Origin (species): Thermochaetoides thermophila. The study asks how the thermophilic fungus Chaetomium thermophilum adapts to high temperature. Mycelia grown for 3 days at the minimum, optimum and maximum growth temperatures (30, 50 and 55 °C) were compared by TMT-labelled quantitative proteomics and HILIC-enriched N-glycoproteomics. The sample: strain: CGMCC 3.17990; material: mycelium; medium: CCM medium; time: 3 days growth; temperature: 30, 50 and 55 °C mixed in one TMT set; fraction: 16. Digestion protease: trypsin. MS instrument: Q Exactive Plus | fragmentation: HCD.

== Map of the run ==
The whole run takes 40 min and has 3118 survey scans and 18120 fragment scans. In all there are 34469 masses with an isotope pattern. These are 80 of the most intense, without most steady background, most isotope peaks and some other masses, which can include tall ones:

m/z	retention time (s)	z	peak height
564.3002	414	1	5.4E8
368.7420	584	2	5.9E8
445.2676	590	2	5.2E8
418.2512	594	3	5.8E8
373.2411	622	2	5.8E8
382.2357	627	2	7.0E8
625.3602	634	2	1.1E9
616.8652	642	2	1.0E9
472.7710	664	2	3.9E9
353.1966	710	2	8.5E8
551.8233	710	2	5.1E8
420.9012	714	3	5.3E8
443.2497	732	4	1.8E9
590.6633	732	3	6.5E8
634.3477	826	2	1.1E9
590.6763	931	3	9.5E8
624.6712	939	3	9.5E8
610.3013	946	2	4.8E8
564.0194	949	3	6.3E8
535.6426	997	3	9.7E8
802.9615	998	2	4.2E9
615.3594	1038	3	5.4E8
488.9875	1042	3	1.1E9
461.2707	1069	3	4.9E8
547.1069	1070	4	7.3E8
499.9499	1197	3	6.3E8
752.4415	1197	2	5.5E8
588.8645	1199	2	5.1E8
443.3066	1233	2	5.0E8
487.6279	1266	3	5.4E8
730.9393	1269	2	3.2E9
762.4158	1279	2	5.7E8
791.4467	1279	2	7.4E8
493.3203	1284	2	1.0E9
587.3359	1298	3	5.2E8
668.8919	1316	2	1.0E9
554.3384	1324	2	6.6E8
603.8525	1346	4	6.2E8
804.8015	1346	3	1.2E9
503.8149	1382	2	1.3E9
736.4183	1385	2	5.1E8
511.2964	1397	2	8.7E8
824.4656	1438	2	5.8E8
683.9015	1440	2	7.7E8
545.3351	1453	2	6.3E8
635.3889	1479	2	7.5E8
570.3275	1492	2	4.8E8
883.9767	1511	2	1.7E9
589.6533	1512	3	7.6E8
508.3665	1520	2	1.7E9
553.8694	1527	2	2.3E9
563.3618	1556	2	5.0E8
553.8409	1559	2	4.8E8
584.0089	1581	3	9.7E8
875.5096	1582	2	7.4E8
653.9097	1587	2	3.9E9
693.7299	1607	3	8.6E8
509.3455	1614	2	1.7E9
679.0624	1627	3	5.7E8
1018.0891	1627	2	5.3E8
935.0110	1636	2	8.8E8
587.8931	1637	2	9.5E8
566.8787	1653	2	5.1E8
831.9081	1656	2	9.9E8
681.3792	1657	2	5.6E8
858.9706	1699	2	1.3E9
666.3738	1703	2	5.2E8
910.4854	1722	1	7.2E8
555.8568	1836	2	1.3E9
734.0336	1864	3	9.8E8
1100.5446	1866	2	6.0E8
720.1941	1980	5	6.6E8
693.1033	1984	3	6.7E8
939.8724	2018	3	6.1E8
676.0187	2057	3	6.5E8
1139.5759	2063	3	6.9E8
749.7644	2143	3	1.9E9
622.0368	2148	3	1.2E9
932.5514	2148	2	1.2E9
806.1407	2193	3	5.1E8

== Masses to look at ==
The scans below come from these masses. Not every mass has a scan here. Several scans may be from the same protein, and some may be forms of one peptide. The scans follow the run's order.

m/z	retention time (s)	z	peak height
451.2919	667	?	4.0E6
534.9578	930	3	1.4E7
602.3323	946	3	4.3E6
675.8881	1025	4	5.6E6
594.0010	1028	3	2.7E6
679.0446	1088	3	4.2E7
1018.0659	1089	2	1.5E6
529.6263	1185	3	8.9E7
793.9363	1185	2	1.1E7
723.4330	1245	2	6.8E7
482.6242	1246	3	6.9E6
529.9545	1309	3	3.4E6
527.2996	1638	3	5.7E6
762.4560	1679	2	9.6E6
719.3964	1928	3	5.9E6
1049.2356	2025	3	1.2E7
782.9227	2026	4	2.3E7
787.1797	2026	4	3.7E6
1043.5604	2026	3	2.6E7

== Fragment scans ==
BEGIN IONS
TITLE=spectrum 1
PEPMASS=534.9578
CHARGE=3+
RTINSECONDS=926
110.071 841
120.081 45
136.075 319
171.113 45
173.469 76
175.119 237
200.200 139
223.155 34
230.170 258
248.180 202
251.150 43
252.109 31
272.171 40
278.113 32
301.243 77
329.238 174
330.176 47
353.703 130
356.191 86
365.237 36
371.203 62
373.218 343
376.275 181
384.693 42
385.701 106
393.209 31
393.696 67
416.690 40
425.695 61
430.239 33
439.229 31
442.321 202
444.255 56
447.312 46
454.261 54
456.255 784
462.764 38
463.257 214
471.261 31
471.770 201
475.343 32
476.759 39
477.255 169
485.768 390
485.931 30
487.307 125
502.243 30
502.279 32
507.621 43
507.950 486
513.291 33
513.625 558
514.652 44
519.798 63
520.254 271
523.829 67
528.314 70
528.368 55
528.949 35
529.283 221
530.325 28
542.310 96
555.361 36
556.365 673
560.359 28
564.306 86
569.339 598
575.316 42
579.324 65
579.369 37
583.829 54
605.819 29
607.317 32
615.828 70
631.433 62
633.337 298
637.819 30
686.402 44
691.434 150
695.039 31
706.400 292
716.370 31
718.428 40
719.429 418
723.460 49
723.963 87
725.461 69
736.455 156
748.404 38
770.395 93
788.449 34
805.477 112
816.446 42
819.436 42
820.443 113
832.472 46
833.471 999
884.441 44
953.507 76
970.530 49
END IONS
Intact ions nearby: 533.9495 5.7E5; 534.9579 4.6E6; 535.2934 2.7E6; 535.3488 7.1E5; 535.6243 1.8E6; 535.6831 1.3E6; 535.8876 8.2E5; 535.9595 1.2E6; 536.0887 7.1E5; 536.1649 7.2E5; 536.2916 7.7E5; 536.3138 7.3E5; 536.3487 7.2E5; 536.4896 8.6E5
Interpretation: [TMT6plex]-VINYNHLM[Oxidation]PTR
How sure: almost certain, 99%
Other possibilities: -
Protein: 60S ribosomal protein L27 (CTHT_0002720, G0RZE9, Chaetomium thermophilum)
Assigned peaks: immonium H 110.07 | immonium Y 136.08 | y1 175.12 | HL-CO internal 223.16 | intact tag 230.17 | HL internal 251.15 | NH internal 252.11 | NY internal 278.11 | a1 301.24 | b1 329.24 | y6-CH4SO^2+ 353.70 | y3-NH3 356.19 | y3 373.22 | y6^2+ 385.70 | b2 442.32 | y4-CH4SO 456.26 | b6-H2O^2+ 476.76 | b6-NH3^2+ 477.26 | b6^2+ 485.77 | y4-H2O 502.24 | prec-CH4SO^3+ 513.63 | y4 520.25 | a3 528.37 | prec-H2O^3+ 528.95 | prec-NH3^3+ 529.28 | b7^2+ 542.31 | b3 556.37 | y5-CH4SO 569.34 | y10-CH4SO^2+ 605.82 | b8-NH3^2+ 607.32 | b8^2+ 615.83 | y5 633.34 | y10^2+ 637.82 | a4 691.43 | y6-CH4SO 706.40 | b4 719.43 | y6 770.40 | a5 805.48 | b5-NH3 816.45 | y7-CH4SO 820.44 | b5 833.47 | y7 884.44 | b6-NH3 953.51 | b6 970.53

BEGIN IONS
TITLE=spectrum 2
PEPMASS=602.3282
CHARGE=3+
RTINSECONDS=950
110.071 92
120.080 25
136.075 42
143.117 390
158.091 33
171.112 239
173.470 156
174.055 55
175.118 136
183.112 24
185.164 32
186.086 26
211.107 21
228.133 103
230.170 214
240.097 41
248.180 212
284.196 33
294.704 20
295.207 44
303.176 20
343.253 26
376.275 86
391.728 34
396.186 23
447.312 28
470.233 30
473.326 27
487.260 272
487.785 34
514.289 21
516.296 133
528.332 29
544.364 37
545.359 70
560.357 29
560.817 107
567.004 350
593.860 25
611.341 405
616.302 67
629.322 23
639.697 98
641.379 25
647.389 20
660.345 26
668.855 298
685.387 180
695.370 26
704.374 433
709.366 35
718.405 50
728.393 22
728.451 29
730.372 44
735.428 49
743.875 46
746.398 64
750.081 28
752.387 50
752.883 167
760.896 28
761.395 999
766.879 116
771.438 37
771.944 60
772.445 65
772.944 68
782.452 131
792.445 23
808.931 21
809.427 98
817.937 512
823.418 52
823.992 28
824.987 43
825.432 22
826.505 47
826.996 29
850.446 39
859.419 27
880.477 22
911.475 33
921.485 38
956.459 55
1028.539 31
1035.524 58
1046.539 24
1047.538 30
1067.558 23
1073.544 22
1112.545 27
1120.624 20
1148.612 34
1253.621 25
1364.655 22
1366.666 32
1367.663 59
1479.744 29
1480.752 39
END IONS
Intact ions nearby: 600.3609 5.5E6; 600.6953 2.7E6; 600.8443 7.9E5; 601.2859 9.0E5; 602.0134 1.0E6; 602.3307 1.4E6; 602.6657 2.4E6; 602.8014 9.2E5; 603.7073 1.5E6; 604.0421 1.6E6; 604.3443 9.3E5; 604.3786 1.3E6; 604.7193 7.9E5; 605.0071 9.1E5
Interpretation: AVINADTFK[TMT6plex]EPSQR
How sure: almost certain, 99%
Other possibilities: -
Protein: 60S ribosomal protein L27 (CTHT_0002720, G0RZE9, Chaetomium thermophilum)
Assigned peaks: immonium F 120.08 | a2 143.12 | y1-NH3 158.09 | b2 171.11 | y1 175.12 | NA internal 186.09 | IN internal 228.13 | intact tag 230.17 | b3 284.20 | y2 303.18 | y4-NH3 470.23 | y4 487.26 | y7^2+ 560.82 | y8^2+ 611.34 | y5 616.30 | y9-NH3^2+ 660.35 | y9^2+ 668.86 | y10-H2O^2+ 695.37 | y10^2+ 704.37 | y11-H2O^2+ 752.39 | y11-NH3^2+ 752.88 | y11^2+ 761.40 | y12-H2O^2+ 808.93 | y12-NH3^2+ 809.43 | y12^2+ 817.94 | y7 1120.62

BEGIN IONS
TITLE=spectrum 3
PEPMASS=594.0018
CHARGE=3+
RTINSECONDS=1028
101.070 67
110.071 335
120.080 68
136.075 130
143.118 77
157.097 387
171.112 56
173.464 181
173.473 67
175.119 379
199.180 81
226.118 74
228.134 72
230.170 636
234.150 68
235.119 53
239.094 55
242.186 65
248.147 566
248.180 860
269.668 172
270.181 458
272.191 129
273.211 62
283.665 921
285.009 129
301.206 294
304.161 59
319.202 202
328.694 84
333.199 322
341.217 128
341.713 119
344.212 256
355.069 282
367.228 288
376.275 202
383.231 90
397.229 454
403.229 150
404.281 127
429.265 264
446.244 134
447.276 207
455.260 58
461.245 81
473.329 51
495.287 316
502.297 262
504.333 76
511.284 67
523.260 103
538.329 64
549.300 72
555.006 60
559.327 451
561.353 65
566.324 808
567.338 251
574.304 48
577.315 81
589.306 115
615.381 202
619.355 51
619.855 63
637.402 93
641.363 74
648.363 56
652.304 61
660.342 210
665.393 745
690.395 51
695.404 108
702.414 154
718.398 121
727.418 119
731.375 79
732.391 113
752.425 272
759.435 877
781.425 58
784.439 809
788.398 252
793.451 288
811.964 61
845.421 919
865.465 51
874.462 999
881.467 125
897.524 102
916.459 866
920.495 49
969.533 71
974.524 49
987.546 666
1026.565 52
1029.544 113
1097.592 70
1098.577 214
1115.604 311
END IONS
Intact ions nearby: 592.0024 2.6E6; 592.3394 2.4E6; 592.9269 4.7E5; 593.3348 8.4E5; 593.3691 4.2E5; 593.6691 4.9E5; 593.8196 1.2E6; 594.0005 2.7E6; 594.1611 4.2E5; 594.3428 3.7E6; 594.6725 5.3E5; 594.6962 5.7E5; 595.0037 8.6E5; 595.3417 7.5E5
Interpretation: [TMT6plex]-HQAVQLDGSLVVER
How sure: almost certain, 99%
Other possibilities: -
Protein: Putative LAS seventeen-binding protein (CTHT_0039000, G0S3V3, Chaetomium thermophilum)
Assigned peaks: immonium Q 101.07 | immonium H 110.07 | AV-CO internal 143.12 | AV internal 171.11 | y1 175.12 | VQ internal 228.13 | intact tag 230.17 | b2^2+ 248.15 | b3^2+ 283.67 | y2 304.16 | b4^2+ 333.20 | VQL internal 341.22 | b1 367.23 | b5^2+ 397.23 | y3 403.23 | b2 495.29 | y4 502.30 | b7^2+ 511.28 | a3 538.33 | b3-NH3 549.30 | b3 566.32 | b9-H2O^2+ 574.30 | y5 615.38 | b4-NH3 648.36 | b4 665.39 | y6 702.41 | y7 759.44 | b5 793.45 | y8 874.46 | y9-H2O 969.53 | y9 987.55 | y10-H2O 1097.59 | y10-NH3 1098.58 | y10 1115.60

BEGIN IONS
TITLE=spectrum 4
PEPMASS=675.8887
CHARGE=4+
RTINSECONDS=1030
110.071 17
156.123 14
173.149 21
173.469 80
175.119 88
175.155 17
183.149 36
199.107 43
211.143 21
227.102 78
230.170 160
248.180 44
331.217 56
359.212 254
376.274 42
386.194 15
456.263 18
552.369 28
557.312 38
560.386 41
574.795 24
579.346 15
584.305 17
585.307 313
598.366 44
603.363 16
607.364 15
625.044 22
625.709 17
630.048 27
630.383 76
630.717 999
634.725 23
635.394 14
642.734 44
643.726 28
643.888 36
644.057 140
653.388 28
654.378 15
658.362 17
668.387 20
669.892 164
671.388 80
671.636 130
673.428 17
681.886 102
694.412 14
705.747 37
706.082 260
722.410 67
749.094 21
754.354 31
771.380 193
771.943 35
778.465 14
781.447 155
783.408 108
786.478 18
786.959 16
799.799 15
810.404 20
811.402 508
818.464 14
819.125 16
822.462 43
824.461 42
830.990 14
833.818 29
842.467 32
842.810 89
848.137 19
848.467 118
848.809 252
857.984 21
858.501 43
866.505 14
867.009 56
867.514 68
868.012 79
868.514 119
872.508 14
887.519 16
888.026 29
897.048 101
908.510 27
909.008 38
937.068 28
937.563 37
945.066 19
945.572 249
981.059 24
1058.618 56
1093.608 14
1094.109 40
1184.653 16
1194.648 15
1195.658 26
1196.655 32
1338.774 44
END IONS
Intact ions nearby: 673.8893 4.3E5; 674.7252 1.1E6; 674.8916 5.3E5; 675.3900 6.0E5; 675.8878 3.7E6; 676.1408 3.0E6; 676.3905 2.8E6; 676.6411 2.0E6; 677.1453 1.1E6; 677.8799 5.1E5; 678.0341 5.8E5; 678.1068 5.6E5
Interpretation: [TMT6plex]-EPEPEPPK[TMT6plex]PLK[TMT6plex]PPLC[Carbamidomethyl]ER
How sure: almost certain, 99%
Other possibilities: -
Protein: Genetic interactor of prohibitins 3, mitochondrial (CTHT_0008650, G0S041, Chaetomium thermophilum)
Assigned peaks: y1 175.12 | PL-CO internal 183.15 | PE-CO internal 199.11 | PL internal 211.14 | PE internal 227.10 | intact tag 230.17 | a1 331.22 | b1 359.21 | y6^2+ 386.19 | b2 456.26 | PPK[TMT6plex] internal 552.37 | a3 557.31 | b3 585.31 | y11^3+ 598.37 | y12^3+ 630.72 | b11^3+ 644.06 | y9^2+ 669.89 | prec-H2O^4+ 671.39 | prec-NH3^4+ 671.64 | b8^2+ 681.89 | y14^3+ 706.08 | y15^3+ 749.09 | y6-NH3 754.35 | y6 771.38 | PEPPK[TMT6plex] internal 778.47 | y16^3+ 781.45 | a5 783.41 | b10^2+ 786.96 | b15^3+ 799.80 | b5 811.40 | b16^3+ 842.81 | y11^2+ 897.05 | y12^2+ 945.57 | y14^2+ 1058.62 | y9 1338.77

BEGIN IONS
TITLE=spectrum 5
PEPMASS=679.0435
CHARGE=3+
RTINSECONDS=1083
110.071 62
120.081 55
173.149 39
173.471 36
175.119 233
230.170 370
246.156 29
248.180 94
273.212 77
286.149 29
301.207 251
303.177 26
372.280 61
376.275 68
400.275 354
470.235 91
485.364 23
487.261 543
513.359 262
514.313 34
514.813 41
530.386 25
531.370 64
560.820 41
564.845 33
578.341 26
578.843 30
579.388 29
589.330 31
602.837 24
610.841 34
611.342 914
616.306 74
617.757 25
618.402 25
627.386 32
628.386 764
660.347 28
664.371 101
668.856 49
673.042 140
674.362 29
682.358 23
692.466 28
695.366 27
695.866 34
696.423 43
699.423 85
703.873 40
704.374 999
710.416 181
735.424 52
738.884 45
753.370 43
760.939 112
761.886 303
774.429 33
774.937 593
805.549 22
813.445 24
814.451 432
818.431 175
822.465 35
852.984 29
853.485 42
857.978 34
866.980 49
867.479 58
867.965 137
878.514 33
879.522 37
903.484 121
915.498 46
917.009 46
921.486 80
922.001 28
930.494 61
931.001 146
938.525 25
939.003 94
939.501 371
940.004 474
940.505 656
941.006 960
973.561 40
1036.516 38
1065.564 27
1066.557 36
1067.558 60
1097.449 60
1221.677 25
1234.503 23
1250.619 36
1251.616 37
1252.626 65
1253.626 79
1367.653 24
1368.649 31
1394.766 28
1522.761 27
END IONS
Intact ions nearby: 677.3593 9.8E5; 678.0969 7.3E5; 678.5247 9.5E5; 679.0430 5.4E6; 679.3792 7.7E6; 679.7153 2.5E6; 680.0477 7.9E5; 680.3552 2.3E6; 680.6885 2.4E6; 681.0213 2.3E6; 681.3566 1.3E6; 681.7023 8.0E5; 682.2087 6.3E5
Compared with scan 2, the neutral mass is about 230.15 Da heavier. Recurring here: that scan's y1, y2, y4, y5, y7^2+, y8^2+, y9^2+ and y10^2+.
Interpretation: [TMT6plex]-AVIN[Deamidated]ADTFK[TMT6plex]EPSQR
How sure: almost certain, 99%
Other possibilities: -
Protein: 60S ribosomal protein L27 (CTHT_0002720, G0RZE9, Chaetomium thermophilum)
Assigned peaks: immonium F 120.08 | y1 175.12 | intact tag 230.17 | a1 273.21 | y2-NH3 286.15 | b1 301.21 | y2 303.18 | a2 372.28 | b2 400.28 | y4-NH3 470.24 | a3 485.36 | y4 487.26 | b3 513.36 | y7^2+ 560.82 | y8^2+ 611.34 | y5 616.31 | b4 628.39 | y9-NH3^2+ 660.35 | y9^2+ 668.86 | prec-H2O^3+ 673.04 | y10-H2O^2+ 695.37 | y10-NH3^2+ 695.87 | b5 699.42 | y10^2+ 704.37 | b9^2+ 710.42 | TFK[TMT6plex]E internal 735.42 | y11-NH3^2+ 753.37 | y11^2+ 761.89 | b10^2+ 774.94 | b6 814.45 | y12^2+ 818.43 | b12-H2O^2+ 857.98 | b12^2+ 866.98 | b12^2+ M+1 867.48 | y13^2+ 867.97 | b7 915.50 | b13-H2O^2+ 922.00 | b13^2+ 931.00 | y6 973.56 | y8 1221.68 | y11 1522.76

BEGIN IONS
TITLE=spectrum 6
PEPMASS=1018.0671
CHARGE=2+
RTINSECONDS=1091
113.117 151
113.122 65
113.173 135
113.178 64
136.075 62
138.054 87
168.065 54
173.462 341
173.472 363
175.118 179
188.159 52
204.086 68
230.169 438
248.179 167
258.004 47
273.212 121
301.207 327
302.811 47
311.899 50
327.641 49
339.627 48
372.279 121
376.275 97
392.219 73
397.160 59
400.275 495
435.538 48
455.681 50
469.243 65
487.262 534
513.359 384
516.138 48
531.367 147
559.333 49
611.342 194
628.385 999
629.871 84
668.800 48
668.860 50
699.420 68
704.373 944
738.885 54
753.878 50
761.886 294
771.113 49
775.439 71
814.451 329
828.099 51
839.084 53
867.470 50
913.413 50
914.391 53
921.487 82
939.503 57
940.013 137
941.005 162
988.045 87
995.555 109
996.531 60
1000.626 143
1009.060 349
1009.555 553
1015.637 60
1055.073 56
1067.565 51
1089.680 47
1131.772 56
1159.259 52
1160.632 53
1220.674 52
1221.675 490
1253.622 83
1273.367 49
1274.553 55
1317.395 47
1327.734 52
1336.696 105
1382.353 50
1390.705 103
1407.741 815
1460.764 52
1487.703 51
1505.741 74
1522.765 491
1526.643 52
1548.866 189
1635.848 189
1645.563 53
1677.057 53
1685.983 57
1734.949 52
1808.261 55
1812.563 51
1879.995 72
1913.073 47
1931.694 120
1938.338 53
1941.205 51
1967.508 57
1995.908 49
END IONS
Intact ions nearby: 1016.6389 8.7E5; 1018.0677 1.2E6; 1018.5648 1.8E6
Same neutral mass as scan 5, in a different charge state and at about the same time. Recurring here: that scan's y1, y4, y8, y8^2+, y9^2+, y10^2+, y11 and y11^2+.
Interpretation: [TMT6plex]-AVIN[Deamidated]ADTFK[TMT6plex]EPSQR
How sure: almost certain, 99%
Other possibilities: -
Protein: 60S ribosomal protein L27 (CTHT_0002720, G0RZE9, Chaetomium thermophilum)
Assigned peaks: y1 175.12 | intact tag 230.17 | a1 273.21 | b1 301.21 | a2 372.28 | b2 400.28 | y4 487.26 | b3 513.36 | y8^2+ 611.34 | b4 628.39 | y9^2+ 668.86 | b5 699.42 | y10^2+ 704.37 | y11^2+ 761.89 | b6 814.45 | prec-H2O^2+ 1009.06 | prec-NH3^2+ 1009.56 | y8 1221.68 | y9 1336.70 | y10-NH3 1390.71 | y10 1407.74 | y11-NH3 1505.74 | y11 1522.77 | b10 1548.87 | y12 1635.85

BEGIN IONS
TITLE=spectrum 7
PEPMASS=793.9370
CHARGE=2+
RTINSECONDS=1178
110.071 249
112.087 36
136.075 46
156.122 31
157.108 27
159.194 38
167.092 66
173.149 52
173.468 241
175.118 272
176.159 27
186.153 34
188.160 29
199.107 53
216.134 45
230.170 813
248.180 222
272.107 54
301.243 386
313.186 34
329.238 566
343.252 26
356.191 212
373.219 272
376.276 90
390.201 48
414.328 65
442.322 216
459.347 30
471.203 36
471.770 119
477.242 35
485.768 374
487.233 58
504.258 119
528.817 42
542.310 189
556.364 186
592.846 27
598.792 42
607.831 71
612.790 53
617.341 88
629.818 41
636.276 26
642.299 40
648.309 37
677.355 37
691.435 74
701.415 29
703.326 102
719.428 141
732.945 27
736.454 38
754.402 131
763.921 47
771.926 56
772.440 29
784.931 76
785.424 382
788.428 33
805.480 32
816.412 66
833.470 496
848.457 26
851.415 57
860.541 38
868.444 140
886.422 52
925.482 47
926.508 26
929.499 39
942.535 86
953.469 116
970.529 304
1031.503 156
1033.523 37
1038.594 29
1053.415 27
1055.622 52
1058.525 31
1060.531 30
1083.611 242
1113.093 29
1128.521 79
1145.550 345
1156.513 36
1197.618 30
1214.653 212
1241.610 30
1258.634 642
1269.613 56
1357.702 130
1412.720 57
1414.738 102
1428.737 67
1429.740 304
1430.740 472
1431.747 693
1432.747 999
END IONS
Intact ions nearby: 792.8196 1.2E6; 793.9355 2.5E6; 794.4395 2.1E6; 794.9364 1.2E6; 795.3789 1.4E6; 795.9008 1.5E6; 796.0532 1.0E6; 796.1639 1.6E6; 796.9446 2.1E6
Compared with scan 1, the neutral mass is about 15.99 Da lighter. The peaks in common include that scan's b3, b4, b5, b6, b6^2+, b7^2+, y1 and y3. Moved by the same mass, divided by the ion's charge: scan 1's b8^2+ to 607.83, y4 to 504.26, y5 to 617.34, y6 to 754.40, y7 to 868.44.
Interpretation: [TMT6plex]-VINYNHLMPTR
How sure: almost certain, 99%
Other possibilities: -
Protein: 60S ribosomal protein L27 (CTHT_0002720, G0RZE9, Chaetomium thermophilum)
Assigned peaks: immonium H 110.07 | immonium R-NH3 112.09 | immonium Y 136.08 | y1-H2O 157.11 | y1 175.12 | PT internal 199.11 | intact tag 230.17 | a1 301.24 | b1 329.24 | y3-NH3 356.19 | y3 373.22 | a2 414.33 | b2 442.32 | b6^2+ 485.77 | y4-NH3 487.23 | y4 504.26 | b7^2+ 542.31 | b3 556.36 | b8^2+ 607.83 | y5 617.34 | y10^2+ 629.82 | a4 691.44 | b4-H2O 701.42 | b4 719.43 | y6 754.40 | prec-H2O^2+ 784.93 | prec-NH3^2+ 785.42 | a5 805.48 | b5 833.47 | y7-NH3 851.42 | y7 868.44 | a6 942.54 | b6 970.53 | y8 1031.50 | a7 1055.62 | b7 1083.61 | y9-NH3 1128.52 | y9 1145.55 | b8-NH3 1197.62 | b8 1214.65 | y10-NH3 1241.61 | y10 1258.63

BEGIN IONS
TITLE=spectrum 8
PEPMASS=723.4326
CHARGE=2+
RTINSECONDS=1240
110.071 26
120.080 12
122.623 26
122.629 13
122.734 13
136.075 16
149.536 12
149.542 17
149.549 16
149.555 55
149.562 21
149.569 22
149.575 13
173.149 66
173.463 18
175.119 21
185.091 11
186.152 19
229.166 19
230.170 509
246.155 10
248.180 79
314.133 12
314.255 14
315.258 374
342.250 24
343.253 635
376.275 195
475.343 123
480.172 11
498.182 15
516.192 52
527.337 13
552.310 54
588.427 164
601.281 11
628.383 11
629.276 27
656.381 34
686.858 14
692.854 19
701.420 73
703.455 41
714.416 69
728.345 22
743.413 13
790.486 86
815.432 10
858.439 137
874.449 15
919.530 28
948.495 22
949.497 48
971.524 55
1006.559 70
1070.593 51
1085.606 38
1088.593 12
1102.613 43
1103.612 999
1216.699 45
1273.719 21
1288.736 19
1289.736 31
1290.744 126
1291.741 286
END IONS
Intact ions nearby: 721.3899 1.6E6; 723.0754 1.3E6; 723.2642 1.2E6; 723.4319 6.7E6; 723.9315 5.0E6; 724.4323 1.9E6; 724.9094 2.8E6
Interpretation: [TMT6plex]-IPSESDIVK[TMT6plex]
How sure: almost certain, 99%
Other possibilities: -
Protein: Peptidase A1 domain-containing protein (CTHT_0021410, G0S3I8, Chaetomium thermophilum)
Assigned peaks: PS internal 185.09 | intact tag 230.17 | PSE internal 314.13 | a1 315.26 | b1 343.25 | y1 376.28 | y2 475.34 | PSESD internal 516.19 | b3 527.34 | y8^2+ 552.31 | y3 588.43 | a4 628.38 | PSESDI internal 629.28 | b4 656.38 | y4 703.46 | b5 743.41 | y5 790.49 | b6 858.44 | y6 919.53 | b7 971.52 | y7 1006.56 | b8 1070.59 | y8-H2O 1085.61 | y8 1103.61

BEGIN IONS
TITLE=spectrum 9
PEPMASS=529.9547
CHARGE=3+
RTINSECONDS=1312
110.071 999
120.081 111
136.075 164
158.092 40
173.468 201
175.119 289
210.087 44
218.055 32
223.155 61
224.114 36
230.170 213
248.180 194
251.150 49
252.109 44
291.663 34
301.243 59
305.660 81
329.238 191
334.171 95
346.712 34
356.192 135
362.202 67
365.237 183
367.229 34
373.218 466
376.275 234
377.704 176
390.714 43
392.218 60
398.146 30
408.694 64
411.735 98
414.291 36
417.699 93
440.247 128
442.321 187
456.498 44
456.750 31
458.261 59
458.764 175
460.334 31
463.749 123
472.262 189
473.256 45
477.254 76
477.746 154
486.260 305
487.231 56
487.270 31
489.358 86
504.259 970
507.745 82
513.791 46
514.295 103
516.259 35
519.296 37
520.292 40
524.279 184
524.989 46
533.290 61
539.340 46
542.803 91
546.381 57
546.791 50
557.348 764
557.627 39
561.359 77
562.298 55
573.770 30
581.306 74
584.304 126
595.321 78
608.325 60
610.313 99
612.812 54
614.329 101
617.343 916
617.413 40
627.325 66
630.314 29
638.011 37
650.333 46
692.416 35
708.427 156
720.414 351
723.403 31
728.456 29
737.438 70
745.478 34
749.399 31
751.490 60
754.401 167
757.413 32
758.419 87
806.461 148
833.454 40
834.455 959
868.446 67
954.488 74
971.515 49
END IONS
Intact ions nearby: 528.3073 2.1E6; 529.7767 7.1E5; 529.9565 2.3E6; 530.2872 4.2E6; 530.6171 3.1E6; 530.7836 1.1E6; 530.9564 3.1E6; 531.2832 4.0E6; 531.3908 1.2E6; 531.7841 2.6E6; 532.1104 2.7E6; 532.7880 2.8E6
Compared with scan 7, this peptide measures about 0.98 Da heavier. The peaks in common include scan 7's b1, b2, y1, y3, y4, y5, y6 and y7. Moved by the same mass, divided by the ion's charge: that scan's b3 to 557.35, b4 to 720.41, b5 to 834.46, b6 to 971.52, b6^2+ to 486.26.
Interpretation: [TMT6plex]-VIN[Deamidated]YNHLMPTR
How sure: almost certain, 99%
Other possibilities: -
Protein: 60S ribosomal protein L27 (CTHT_0002720, G0RZE9, Chaetomium thermophilum)
Assigned peaks: immonium H 110.07 | immonium Y 136.08 | y1-NH3 158.09 | y1 175.12 | HL-CO internal 223.16 | NH-CO internal 224.11 | intact tag 230.17 | HL internal 251.15 | NH internal 252.11 | a1 301.24 | b1 329.24 | y3-NH3 356.19 | y3 373.22 | y6^2+ 377.70 | b2 442.32 | b6-H2O^2+ 477.25 | b6-NH3^2+ 477.75 | b6^2+ 486.26 | y4-NH3 487.23 | y4 504.26 | y8-NH3^2+ 507.75 | y8^2+ 516.26 | prec-NH3^3+ 524.28 | b3-H2O 539.34 | b7^2+ 542.80 | b3 557.35 | y9^2+ 573.77 | b8^2+ 608.33 | y5 617.34 | y10^2+ 630.31 | a4 692.42 | b4 720.41 | y6 754.40 | a5 806.46 | b5 834.46 | y7 868.45 | b6-NH3 954.49 | b6 971.52

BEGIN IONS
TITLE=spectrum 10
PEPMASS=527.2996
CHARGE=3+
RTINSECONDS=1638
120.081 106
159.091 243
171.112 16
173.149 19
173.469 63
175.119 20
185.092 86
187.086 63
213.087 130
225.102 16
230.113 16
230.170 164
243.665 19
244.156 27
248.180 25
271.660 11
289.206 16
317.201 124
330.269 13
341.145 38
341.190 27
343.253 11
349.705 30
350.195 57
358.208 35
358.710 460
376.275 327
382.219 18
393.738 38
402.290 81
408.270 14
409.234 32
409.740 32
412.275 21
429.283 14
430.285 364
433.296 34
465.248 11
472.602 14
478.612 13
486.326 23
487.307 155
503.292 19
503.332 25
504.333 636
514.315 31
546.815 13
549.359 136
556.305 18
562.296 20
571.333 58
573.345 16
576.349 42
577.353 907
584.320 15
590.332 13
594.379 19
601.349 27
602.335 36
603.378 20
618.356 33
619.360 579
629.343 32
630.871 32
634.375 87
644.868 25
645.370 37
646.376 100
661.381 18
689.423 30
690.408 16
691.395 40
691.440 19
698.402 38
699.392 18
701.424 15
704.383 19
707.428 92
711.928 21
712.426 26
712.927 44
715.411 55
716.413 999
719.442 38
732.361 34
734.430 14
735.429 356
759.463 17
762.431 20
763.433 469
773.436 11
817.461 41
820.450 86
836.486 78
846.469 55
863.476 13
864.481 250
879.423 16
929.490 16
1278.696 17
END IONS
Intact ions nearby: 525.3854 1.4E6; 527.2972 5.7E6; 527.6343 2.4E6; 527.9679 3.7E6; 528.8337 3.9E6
Interpretation: [TMT6plex]-SIFWTPDQK[TMT6plex]
How sure: almost certain, 99%
Other possibilities: -
Protein: Peptidase A1 domain-containing protein (CTHT_0021410, G0S3I8, Chaetomium thermophilum)
Assigned peaks: immonium F 120.08 | immonium W 159.09 | PD-CO internal 185.09 | PD internal 213.09 | intact tag 230.17 | y2-NH3^2+ 244.16 | a1 289.21 | b1 317.20 | PDQ internal 341.15 | y4-H2O^2+ 349.71 | y4-NH3^2+ 350.20 | y4^2+ 358.71 | y1 376.28 | a2 402.29 | y5^2+ 409.23 | b2-H2O 412.28 | b2 430.29 | y2-H2O 486.33 | y2-NH3 487.31 | y2 504.33 | a3 549.36 | b3 577.35 | y3-H2O 601.35 | y3-NH3 602.34 | y3 619.36 | y4-H2O 698.40 | y4-NH3 699.39 | y4 716.41 | b4 763.43 | y5 817.46 | a5 836.49 | b5-H2O 846.47 | b5 864.48

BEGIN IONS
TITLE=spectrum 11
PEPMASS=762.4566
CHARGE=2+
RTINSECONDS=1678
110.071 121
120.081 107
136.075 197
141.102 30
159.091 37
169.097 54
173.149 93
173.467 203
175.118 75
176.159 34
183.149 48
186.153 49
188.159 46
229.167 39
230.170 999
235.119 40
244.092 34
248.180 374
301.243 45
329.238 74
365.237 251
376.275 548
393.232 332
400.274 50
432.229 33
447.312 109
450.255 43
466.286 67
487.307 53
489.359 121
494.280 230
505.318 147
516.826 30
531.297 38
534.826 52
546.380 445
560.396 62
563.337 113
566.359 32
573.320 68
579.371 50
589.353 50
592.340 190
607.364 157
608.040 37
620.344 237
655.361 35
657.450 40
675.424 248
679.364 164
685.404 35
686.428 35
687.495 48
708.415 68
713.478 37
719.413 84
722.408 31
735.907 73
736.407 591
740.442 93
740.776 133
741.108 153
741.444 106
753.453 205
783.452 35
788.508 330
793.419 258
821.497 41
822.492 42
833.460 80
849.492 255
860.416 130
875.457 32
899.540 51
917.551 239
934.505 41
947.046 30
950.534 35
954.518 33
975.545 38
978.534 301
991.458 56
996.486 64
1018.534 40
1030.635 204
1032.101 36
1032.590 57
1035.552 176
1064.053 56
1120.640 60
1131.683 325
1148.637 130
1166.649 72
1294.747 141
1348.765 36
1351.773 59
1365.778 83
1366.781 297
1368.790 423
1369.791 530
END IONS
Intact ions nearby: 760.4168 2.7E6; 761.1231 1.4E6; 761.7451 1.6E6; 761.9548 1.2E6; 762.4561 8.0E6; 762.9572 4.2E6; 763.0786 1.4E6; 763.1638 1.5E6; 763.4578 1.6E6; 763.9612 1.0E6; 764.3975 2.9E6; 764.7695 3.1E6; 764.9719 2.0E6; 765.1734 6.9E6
Interpretation: [TMT6plex]-YTLELEGLK[TMT6plex]
How sure: almost certain, 99%
Other possibilities: -
Protein: 60S ribosomal protein L27 (CTHT_0002720, G0RZE9, Chaetomium thermophilum)
Assigned peaks: immonium Y 136.08 | intact tag 230.17 | a1 365.24 | y1 376.28 | b1 393.23 | a2 466.29 | y2 489.36 | b2 494.28 | y3 546.38 | a3 579.37 | b3-H2O 589.35 | b3 607.36 | y4 675.42 | a4 708.42 | b4 736.41 | prec-H2O^2+ 753.45 | y5 788.51 | a5 821.50 | b5 849.49 | y6-H2O 899.54 | y6 917.55 | a6 950.53 | b6 978.53 | y7 1030.64 | b7 1035.55 | a8 1120.64 | y8 1131.68 | b8 1148.64

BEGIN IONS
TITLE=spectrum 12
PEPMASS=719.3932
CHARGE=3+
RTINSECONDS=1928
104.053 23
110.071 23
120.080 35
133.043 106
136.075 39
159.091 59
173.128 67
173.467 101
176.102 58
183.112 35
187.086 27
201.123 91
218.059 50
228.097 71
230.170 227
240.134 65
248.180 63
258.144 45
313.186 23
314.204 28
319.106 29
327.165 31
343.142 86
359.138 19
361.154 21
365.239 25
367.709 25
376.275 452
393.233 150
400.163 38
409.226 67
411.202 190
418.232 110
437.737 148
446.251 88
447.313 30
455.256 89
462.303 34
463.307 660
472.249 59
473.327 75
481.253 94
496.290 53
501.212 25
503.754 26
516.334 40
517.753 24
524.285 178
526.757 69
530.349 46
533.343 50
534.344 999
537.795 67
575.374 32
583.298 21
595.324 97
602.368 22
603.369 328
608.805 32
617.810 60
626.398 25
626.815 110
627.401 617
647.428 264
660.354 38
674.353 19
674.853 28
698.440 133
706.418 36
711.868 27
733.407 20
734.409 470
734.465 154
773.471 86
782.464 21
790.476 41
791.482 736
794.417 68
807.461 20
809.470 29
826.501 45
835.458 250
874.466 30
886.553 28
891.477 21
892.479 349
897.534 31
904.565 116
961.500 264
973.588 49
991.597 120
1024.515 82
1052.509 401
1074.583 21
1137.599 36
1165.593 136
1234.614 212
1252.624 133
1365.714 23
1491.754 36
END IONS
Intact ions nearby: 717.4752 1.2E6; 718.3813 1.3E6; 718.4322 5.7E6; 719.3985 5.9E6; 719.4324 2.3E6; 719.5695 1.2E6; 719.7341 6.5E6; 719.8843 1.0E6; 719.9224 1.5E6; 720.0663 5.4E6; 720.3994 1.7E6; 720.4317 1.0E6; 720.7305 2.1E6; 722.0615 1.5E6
Interpretation: [TMT6plex]-YPIMTGC[Carbamidomethyl]LSLGSLASK[TMT6plex]
How sure: highly likely, 90%
Other possibilities: -
Protein: Peptidase A1 domain-containing protein (CTHT_0021410, G0S3I8, Chaetomium thermophilum)
Assigned peaks: immonium M 104.05 | immonium C(cam) 133.04 | immonium Y 136.08 | LS-CO internal 173.13 | LS-H2O internal 183.11 | LS internal 201.12 | GC[Carbamidomethyl] internal 218.06 | intact tag 230.17 | SLG-H2O internal 240.13 | SLG internal 258.14 | LSL internal 314.20 | TGC[Carbamidomethyl] internal 319.11 | C[Carbamidomethyl]LS-H2O internal 343.14 | C[Carbamidomethyl]LS internal 361.15 | a1 365.24 | y1 376.28 | b1 393.23 | y2 463.31 | y3-H2O 516.33 | y3 534.34 | a3 575.37 | b3 603.37 | y4 647.43 | a4 706.42 | b4 734.41 | y5 734.47 | y6-H2O 773.47 | y6 791.48 | a5 807.46 | b5 835.46 | b6-H2O 874.47 | y7-H2O 886.55 | b6 892.48 | y7 904.57 | y8-H2O 973.59 | y8 991.60 | a7 1024.52 | b7 1052.51 | a8 1137.60 | b8 1165.59 | b9-H2O 1234.61 | b9 1252.62 | b10 1365.71 | b12-H2O 1491.75

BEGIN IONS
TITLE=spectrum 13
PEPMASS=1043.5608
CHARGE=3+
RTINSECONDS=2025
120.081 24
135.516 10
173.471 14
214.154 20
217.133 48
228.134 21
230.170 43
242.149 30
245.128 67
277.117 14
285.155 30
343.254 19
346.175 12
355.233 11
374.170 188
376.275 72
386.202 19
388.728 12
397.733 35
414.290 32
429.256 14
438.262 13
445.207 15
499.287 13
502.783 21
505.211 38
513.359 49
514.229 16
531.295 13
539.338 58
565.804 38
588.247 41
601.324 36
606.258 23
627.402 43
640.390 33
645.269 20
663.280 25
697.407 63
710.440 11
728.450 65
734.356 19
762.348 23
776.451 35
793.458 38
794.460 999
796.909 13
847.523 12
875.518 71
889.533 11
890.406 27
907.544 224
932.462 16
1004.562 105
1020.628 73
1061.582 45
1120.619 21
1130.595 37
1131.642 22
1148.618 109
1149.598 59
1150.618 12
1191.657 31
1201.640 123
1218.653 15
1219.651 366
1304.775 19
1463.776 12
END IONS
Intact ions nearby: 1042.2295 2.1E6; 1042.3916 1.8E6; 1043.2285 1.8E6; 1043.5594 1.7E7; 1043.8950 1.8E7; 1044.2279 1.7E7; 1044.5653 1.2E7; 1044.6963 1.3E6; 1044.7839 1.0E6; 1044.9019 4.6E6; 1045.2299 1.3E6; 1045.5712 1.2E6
Interpretation: [TMT6plex]-LAVNTFEGSAPFEMTGVQIIPGTYK[TMT6plex]
How sure: almost certain, 99%
Other possibilities: -
Protein: Peptidase A1 domain-containing protein (CTHT_0021410, G0S3I8, Chaetomium thermophilum)
Assigned peaks: immonium F 120.08 | QI-CO internal 214.15 | PF-CO internal 217.13 | VQ internal 228.13 | intact tag 230.17 | QI internal 242.15 | PF internal 245.13 | FE internal 277.12 | AVN internal 285.16 | b1 343.25 | QII internal 355.23 | PFE internal 374.17 | y1 376.28 | AVNT internal 386.20 | y5-H2O^2+ 388.73 | y5^2+ 397.73 | b2 414.29 | APFE internal 445.21 | PFEM internal 505.21 | b3 513.36 | y2 539.34 | PFEMT internal 606.26 | b4 627.40 | y3 640.39 | PFEMTG internal 663.28 | y4 697.41 | b5-H2O 710.44 | b5 728.45 | y5-H2O 776.45 | y5 794.46 | a6 847.52 | b6 875.52 | y6-H2O 889.53 | y6 907.54 | b7 1004.56 | y7 1020.63 | b8 1061.58 | a9 1120.62 | b9-H2O 1130.60 | b9 1148.62 | a10 1191.66 | b10-H2O 1201.64 | b10 1219.65 | y10 1304.78 | b12 1463.78

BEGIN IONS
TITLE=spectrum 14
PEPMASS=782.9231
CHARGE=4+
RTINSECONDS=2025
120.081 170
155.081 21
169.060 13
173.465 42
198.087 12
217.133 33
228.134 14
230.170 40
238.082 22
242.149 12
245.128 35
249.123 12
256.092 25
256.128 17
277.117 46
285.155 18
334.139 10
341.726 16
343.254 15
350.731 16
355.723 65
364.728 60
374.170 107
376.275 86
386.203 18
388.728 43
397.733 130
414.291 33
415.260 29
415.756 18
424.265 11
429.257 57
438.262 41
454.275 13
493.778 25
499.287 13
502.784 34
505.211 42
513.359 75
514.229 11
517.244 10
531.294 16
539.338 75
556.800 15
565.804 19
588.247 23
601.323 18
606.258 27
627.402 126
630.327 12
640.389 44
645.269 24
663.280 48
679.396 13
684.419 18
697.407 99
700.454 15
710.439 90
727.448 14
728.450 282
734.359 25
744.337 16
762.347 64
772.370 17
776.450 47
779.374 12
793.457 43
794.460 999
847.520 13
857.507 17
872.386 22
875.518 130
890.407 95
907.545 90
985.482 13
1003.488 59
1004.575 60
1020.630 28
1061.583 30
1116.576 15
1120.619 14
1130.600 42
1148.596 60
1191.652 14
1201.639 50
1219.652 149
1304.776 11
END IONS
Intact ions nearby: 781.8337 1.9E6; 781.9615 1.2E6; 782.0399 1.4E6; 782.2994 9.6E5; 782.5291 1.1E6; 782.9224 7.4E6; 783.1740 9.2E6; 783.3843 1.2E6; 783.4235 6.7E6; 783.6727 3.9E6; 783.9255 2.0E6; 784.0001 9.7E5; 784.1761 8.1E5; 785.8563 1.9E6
The same neutral mass as scan 13, at another charge and at about the same time. Recurring here: scan 13's y2, y3, y4, y5, y5^2+, y6, y7 and y10.
Interpretation: [TMT6plex]-LAVNTFEGSAPFEMTGVQIIPGTYK[TMT6plex]
How sure: almost certain, 99%
Other possibilities: -
Protein: Peptidase A1 domain-containing protein (CTHT_0021410, G0S3I8, Chaetomium thermophilum)
Assigned peaks: immonium F 120.08 | PG internal 155.08 | PF-CO internal 217.13 | VQ internal 228.13 | intact tag 230.17 | QI internal 242.15 | PF internal 245.13 | TF internal 249.12 | SAP internal 256.13 | FE internal 277.12 | AVN internal 285.16 | FEG internal 334.14 | b1 343.25 | PFE internal 374.17 | y1 376.28 | AVNT internal 386.20 | y5-H2O^2+ 388.73 | y5^2+ 397.73 | b2 414.29 | y6^2+ 454.28 | PFEM internal 505.21 | b3 513.36 | y2 539.34 | PFEMT internal 606.26 | b4 627.40 | y3 640.39 | PFEMTG internal 663.28 | y4-H2O 679.40 | y4 697.41 | a5 700.45 | b5-H2O 710.44 | b5 728.45 | y5-H2O 776.45 | y5 794.46 | a6 847.52 | b6-H2O 857.51 | b6 875.52 | y6 907.55 | y7 1020.63 | b8 1061.58 | b9-H2O 1130.60 | a10 1191.65 | b10-H2O 1201.64 | b10 1219.65 | y10 1304.78

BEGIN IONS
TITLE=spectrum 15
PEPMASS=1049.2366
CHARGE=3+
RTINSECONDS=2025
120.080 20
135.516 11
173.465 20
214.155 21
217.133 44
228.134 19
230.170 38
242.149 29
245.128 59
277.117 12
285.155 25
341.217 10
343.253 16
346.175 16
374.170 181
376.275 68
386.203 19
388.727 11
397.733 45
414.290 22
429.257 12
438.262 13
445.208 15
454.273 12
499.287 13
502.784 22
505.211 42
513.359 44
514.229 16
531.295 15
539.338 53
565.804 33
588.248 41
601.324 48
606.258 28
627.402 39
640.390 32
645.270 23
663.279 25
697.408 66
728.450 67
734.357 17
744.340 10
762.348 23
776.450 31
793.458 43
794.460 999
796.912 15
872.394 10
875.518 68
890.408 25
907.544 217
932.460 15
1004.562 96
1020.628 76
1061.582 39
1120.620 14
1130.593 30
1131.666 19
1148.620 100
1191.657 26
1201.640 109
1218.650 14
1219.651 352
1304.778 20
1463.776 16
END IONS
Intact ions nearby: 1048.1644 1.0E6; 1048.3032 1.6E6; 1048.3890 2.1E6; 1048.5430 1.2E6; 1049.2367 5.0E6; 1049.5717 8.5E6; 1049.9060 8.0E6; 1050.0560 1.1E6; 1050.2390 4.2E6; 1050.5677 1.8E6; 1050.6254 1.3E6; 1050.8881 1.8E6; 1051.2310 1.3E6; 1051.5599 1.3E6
Interpretation: [TMT6plex]-LAVNTFEGSAPFEM[Oxidation]TGVQIIPGTYK[TMT6plex] at M+1
How sure: highly likely, 90%
Other possibilities: -
Protein: Peptidase A1 domain-containing protein (CTHT_0021410, G0S3I8, Chaetomium thermophilum)
Assigned peaks: immonium F 120.08 | QI-CO internal 214.16 | PF-CO internal 217.13 | VQ internal 228.13 | intact tag 230.17 | QI internal 242.15 | PF internal 245.13 | FE internal 277.12 | AVN internal 285.16 | VQI internal 341.22 | b1 343.25 | PFE internal 374.17 | y1 376.28 | AVNT internal 386.20 | y5-H2O^2+ 388.73 | y5^2+ 397.73 | b2 414.29 | APFE internal 445.21 | y6^2+ 454.27 | b3 513.36 | y2 539.34 | b4 627.40 | y3 640.39 | y4 697.41 | b5 728.45 | y5-H2O 776.45 | y5 794.46 | b6 875.52 | y6 907.54 | b7 1004.56 | y7 1020.63 | b8 1061.58 | a9 1120.62 | b9-H2O 1130.59 | y8-NH3 1131.67 | b9 1148.62 | a10 1191.66 | b10-H2O 1201.64 | b10 1219.65 | y10 1304.78 | b12 1463.78

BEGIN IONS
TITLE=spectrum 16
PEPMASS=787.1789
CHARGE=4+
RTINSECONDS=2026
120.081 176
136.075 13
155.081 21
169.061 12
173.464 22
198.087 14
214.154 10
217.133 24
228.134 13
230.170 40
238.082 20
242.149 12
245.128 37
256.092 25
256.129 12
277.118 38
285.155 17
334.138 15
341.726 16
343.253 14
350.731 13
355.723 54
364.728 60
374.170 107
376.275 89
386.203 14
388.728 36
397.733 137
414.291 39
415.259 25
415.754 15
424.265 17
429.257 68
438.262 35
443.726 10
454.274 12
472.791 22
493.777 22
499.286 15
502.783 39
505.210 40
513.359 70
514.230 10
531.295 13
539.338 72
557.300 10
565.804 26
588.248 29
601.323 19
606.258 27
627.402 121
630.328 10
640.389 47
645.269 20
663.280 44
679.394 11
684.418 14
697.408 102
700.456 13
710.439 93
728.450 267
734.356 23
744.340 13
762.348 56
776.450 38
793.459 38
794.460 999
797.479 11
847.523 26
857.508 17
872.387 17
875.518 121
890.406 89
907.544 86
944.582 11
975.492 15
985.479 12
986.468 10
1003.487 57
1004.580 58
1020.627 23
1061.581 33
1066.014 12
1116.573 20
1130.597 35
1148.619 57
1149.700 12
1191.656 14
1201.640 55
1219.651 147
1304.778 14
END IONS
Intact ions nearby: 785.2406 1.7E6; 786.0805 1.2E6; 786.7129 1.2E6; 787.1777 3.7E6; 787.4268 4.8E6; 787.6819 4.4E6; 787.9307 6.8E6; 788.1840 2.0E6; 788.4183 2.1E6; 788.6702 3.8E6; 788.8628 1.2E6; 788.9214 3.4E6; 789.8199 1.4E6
Interpretation: [TMT6plex]-LAVNTFEGSAPFEM[Oxidation]TGVQIIPGTYK[TMT6plex] at M+1
How sure: highly likely, 90%
Other possibilities: -
Protein: Peptidase A1 domain-containing protein (CTHT_0021410, G0S3I8, Chaetomium thermophilum)
Assigned peaks: immonium F 120.08 | immonium Y 136.08 | PG internal 155.08 | QI-CO internal 214.15 | PF-CO internal 217.13 | VQ internal 228.13 | intact tag 230.17 | QI internal 242.15 | PF internal 245.13 | SAP internal 256.13 | FE internal 277.12 | AVN internal 285.16 | FEG internal 334.14 | b1 343.25 | PFE internal 374.17 | y1 376.28 | AVNT internal 386.20 | y5-H2O^2+ 388.73 | y5^2+ 397.73 | b2 414.29 | y6^2+ 454.27 | b3 513.36 | y2 539.34 | b4 627.40 | y3 640.39 | y4-H2O 679.39 | y4 697.41 | a5 700.46 | b5-H2O 710.44 | b5 728.45 | y5-H2O 776.45 | y5 794.46 | a6 847.52 | b6-H2O 857.51 | b6 875.52 | y6 907.54 | y7 1020.63 | b8 1061.58 | b9-H2O 1130.60 | b9 1148.62 | a10 1191.66 | b10-H2O 1201.64 | b10 1219.65 | y10 1304.78

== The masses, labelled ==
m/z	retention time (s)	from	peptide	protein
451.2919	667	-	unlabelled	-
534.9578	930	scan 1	[TMT6plex]-VINYNHLM[Oxidation]PTR	60S ribosomal protein L27 (G0RZE9)
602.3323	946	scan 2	AVINADTFK[TMT6plex]EPSQR	60S ribosomal protein L27 (G0RZE9)
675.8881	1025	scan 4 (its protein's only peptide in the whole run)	[TMT6plex]-EPEPEPPK[TMT6plex]PLK[TMT6plex]PPLC[Carbamidomethyl]ER	Genetic interactor of prohibitins 3, mitochondrial (G0S041) (rests on one peptide)
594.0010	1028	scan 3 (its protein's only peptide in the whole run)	[TMT6plex]-HQAVQLDGSLVVER	Putative LAS seventeen-binding protein (G0S3V3) (rests on one peptide)
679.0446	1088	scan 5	[TMT6plex]-AVIN[Deamidated]ADTFK[TMT6plex]EPSQR	60S ribosomal protein L27 (G0RZE9)
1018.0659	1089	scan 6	[TMT6plex]-AVIN[Deamidated]ADTFK[TMT6plex]EPSQR	60S ribosomal protein L27 (G0RZE9)
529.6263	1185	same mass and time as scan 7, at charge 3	[TMT6plex]-VINYNHLMPTR	60S ribosomal protein L27 (G0RZE9)
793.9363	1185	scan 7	[TMT6plex]-VINYNHLMPTR	60S ribosomal protein L27 (G0RZE9)
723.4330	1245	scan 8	[TMT6plex]-IPSESDIVK[TMT6plex]	Peptidase A1 domain-containing protein (G0S3I8)
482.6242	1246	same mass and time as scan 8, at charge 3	[TMT6plex]-IPSESDIVK[TMT6plex]	Peptidase A1 domain-containing protein (G0S3I8)
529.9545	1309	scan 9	[TMT6plex]-VIN[Deamidated]YNHLMPTR	60S ribosomal protein L27 (G0RZE9)
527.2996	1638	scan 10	[TMT6plex]-SIFWTPDQK[TMT6plex]	Peptidase A1 domain-containing protein (G0S3I8)
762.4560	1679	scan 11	[TMT6plex]-YTLELEGLK[TMT6plex]	60S ribosomal protein L27 (G0RZE9)
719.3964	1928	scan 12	[TMT6plex]-YPIMTGC[Carbamidomethyl]LSLGSLASK[TMT6plex]	Peptidase A1 domain-containing protein (G0S3I8)
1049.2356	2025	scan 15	[TMT6plex]-LAVNTFEGSAPFEM[Oxidation]TGVQIIPGTYK[TMT6plex] at M+1	Peptidase A1 domain-containing protein (G0S3I8)
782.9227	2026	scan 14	[TMT6plex]-LAVNTFEGSAPFEMTGVQIIPGTYK[TMT6plex]	Peptidase A1 domain-containing protein (G0S3I8)
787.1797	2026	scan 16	[TMT6plex]-LAVNTFEGSAPFEM[Oxidation]TGVQIIPGTYK[TMT6plex] at M+1	Peptidase A1 domain-containing protein (G0S3I8)
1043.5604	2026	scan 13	[TMT6plex]-LAVNTFEGSAPFEMTGVQIIPGTYK[TMT6plex]	Peptidase A1 domain-containing protein (G0S3I8)

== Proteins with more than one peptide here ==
- Scans 1, 2, 5, 6, 7, 9 and 11: 3 peptides of 60S ribosomal protein L27 (CTHT_0002720, G0RZE9, Chaetomium thermophilum). These scans cover residues 73-106 of its 135 residues.
- Scans 8, 10, 12, 13, 14, 15 and 16: 4 peptides of Peptidase A1 domain-containing protein (CTHT_0021410, G0S3I8, Chaetomium thermophilum). These scans cover residues 155-179, 251-275 and 425-433 of its 529 residues.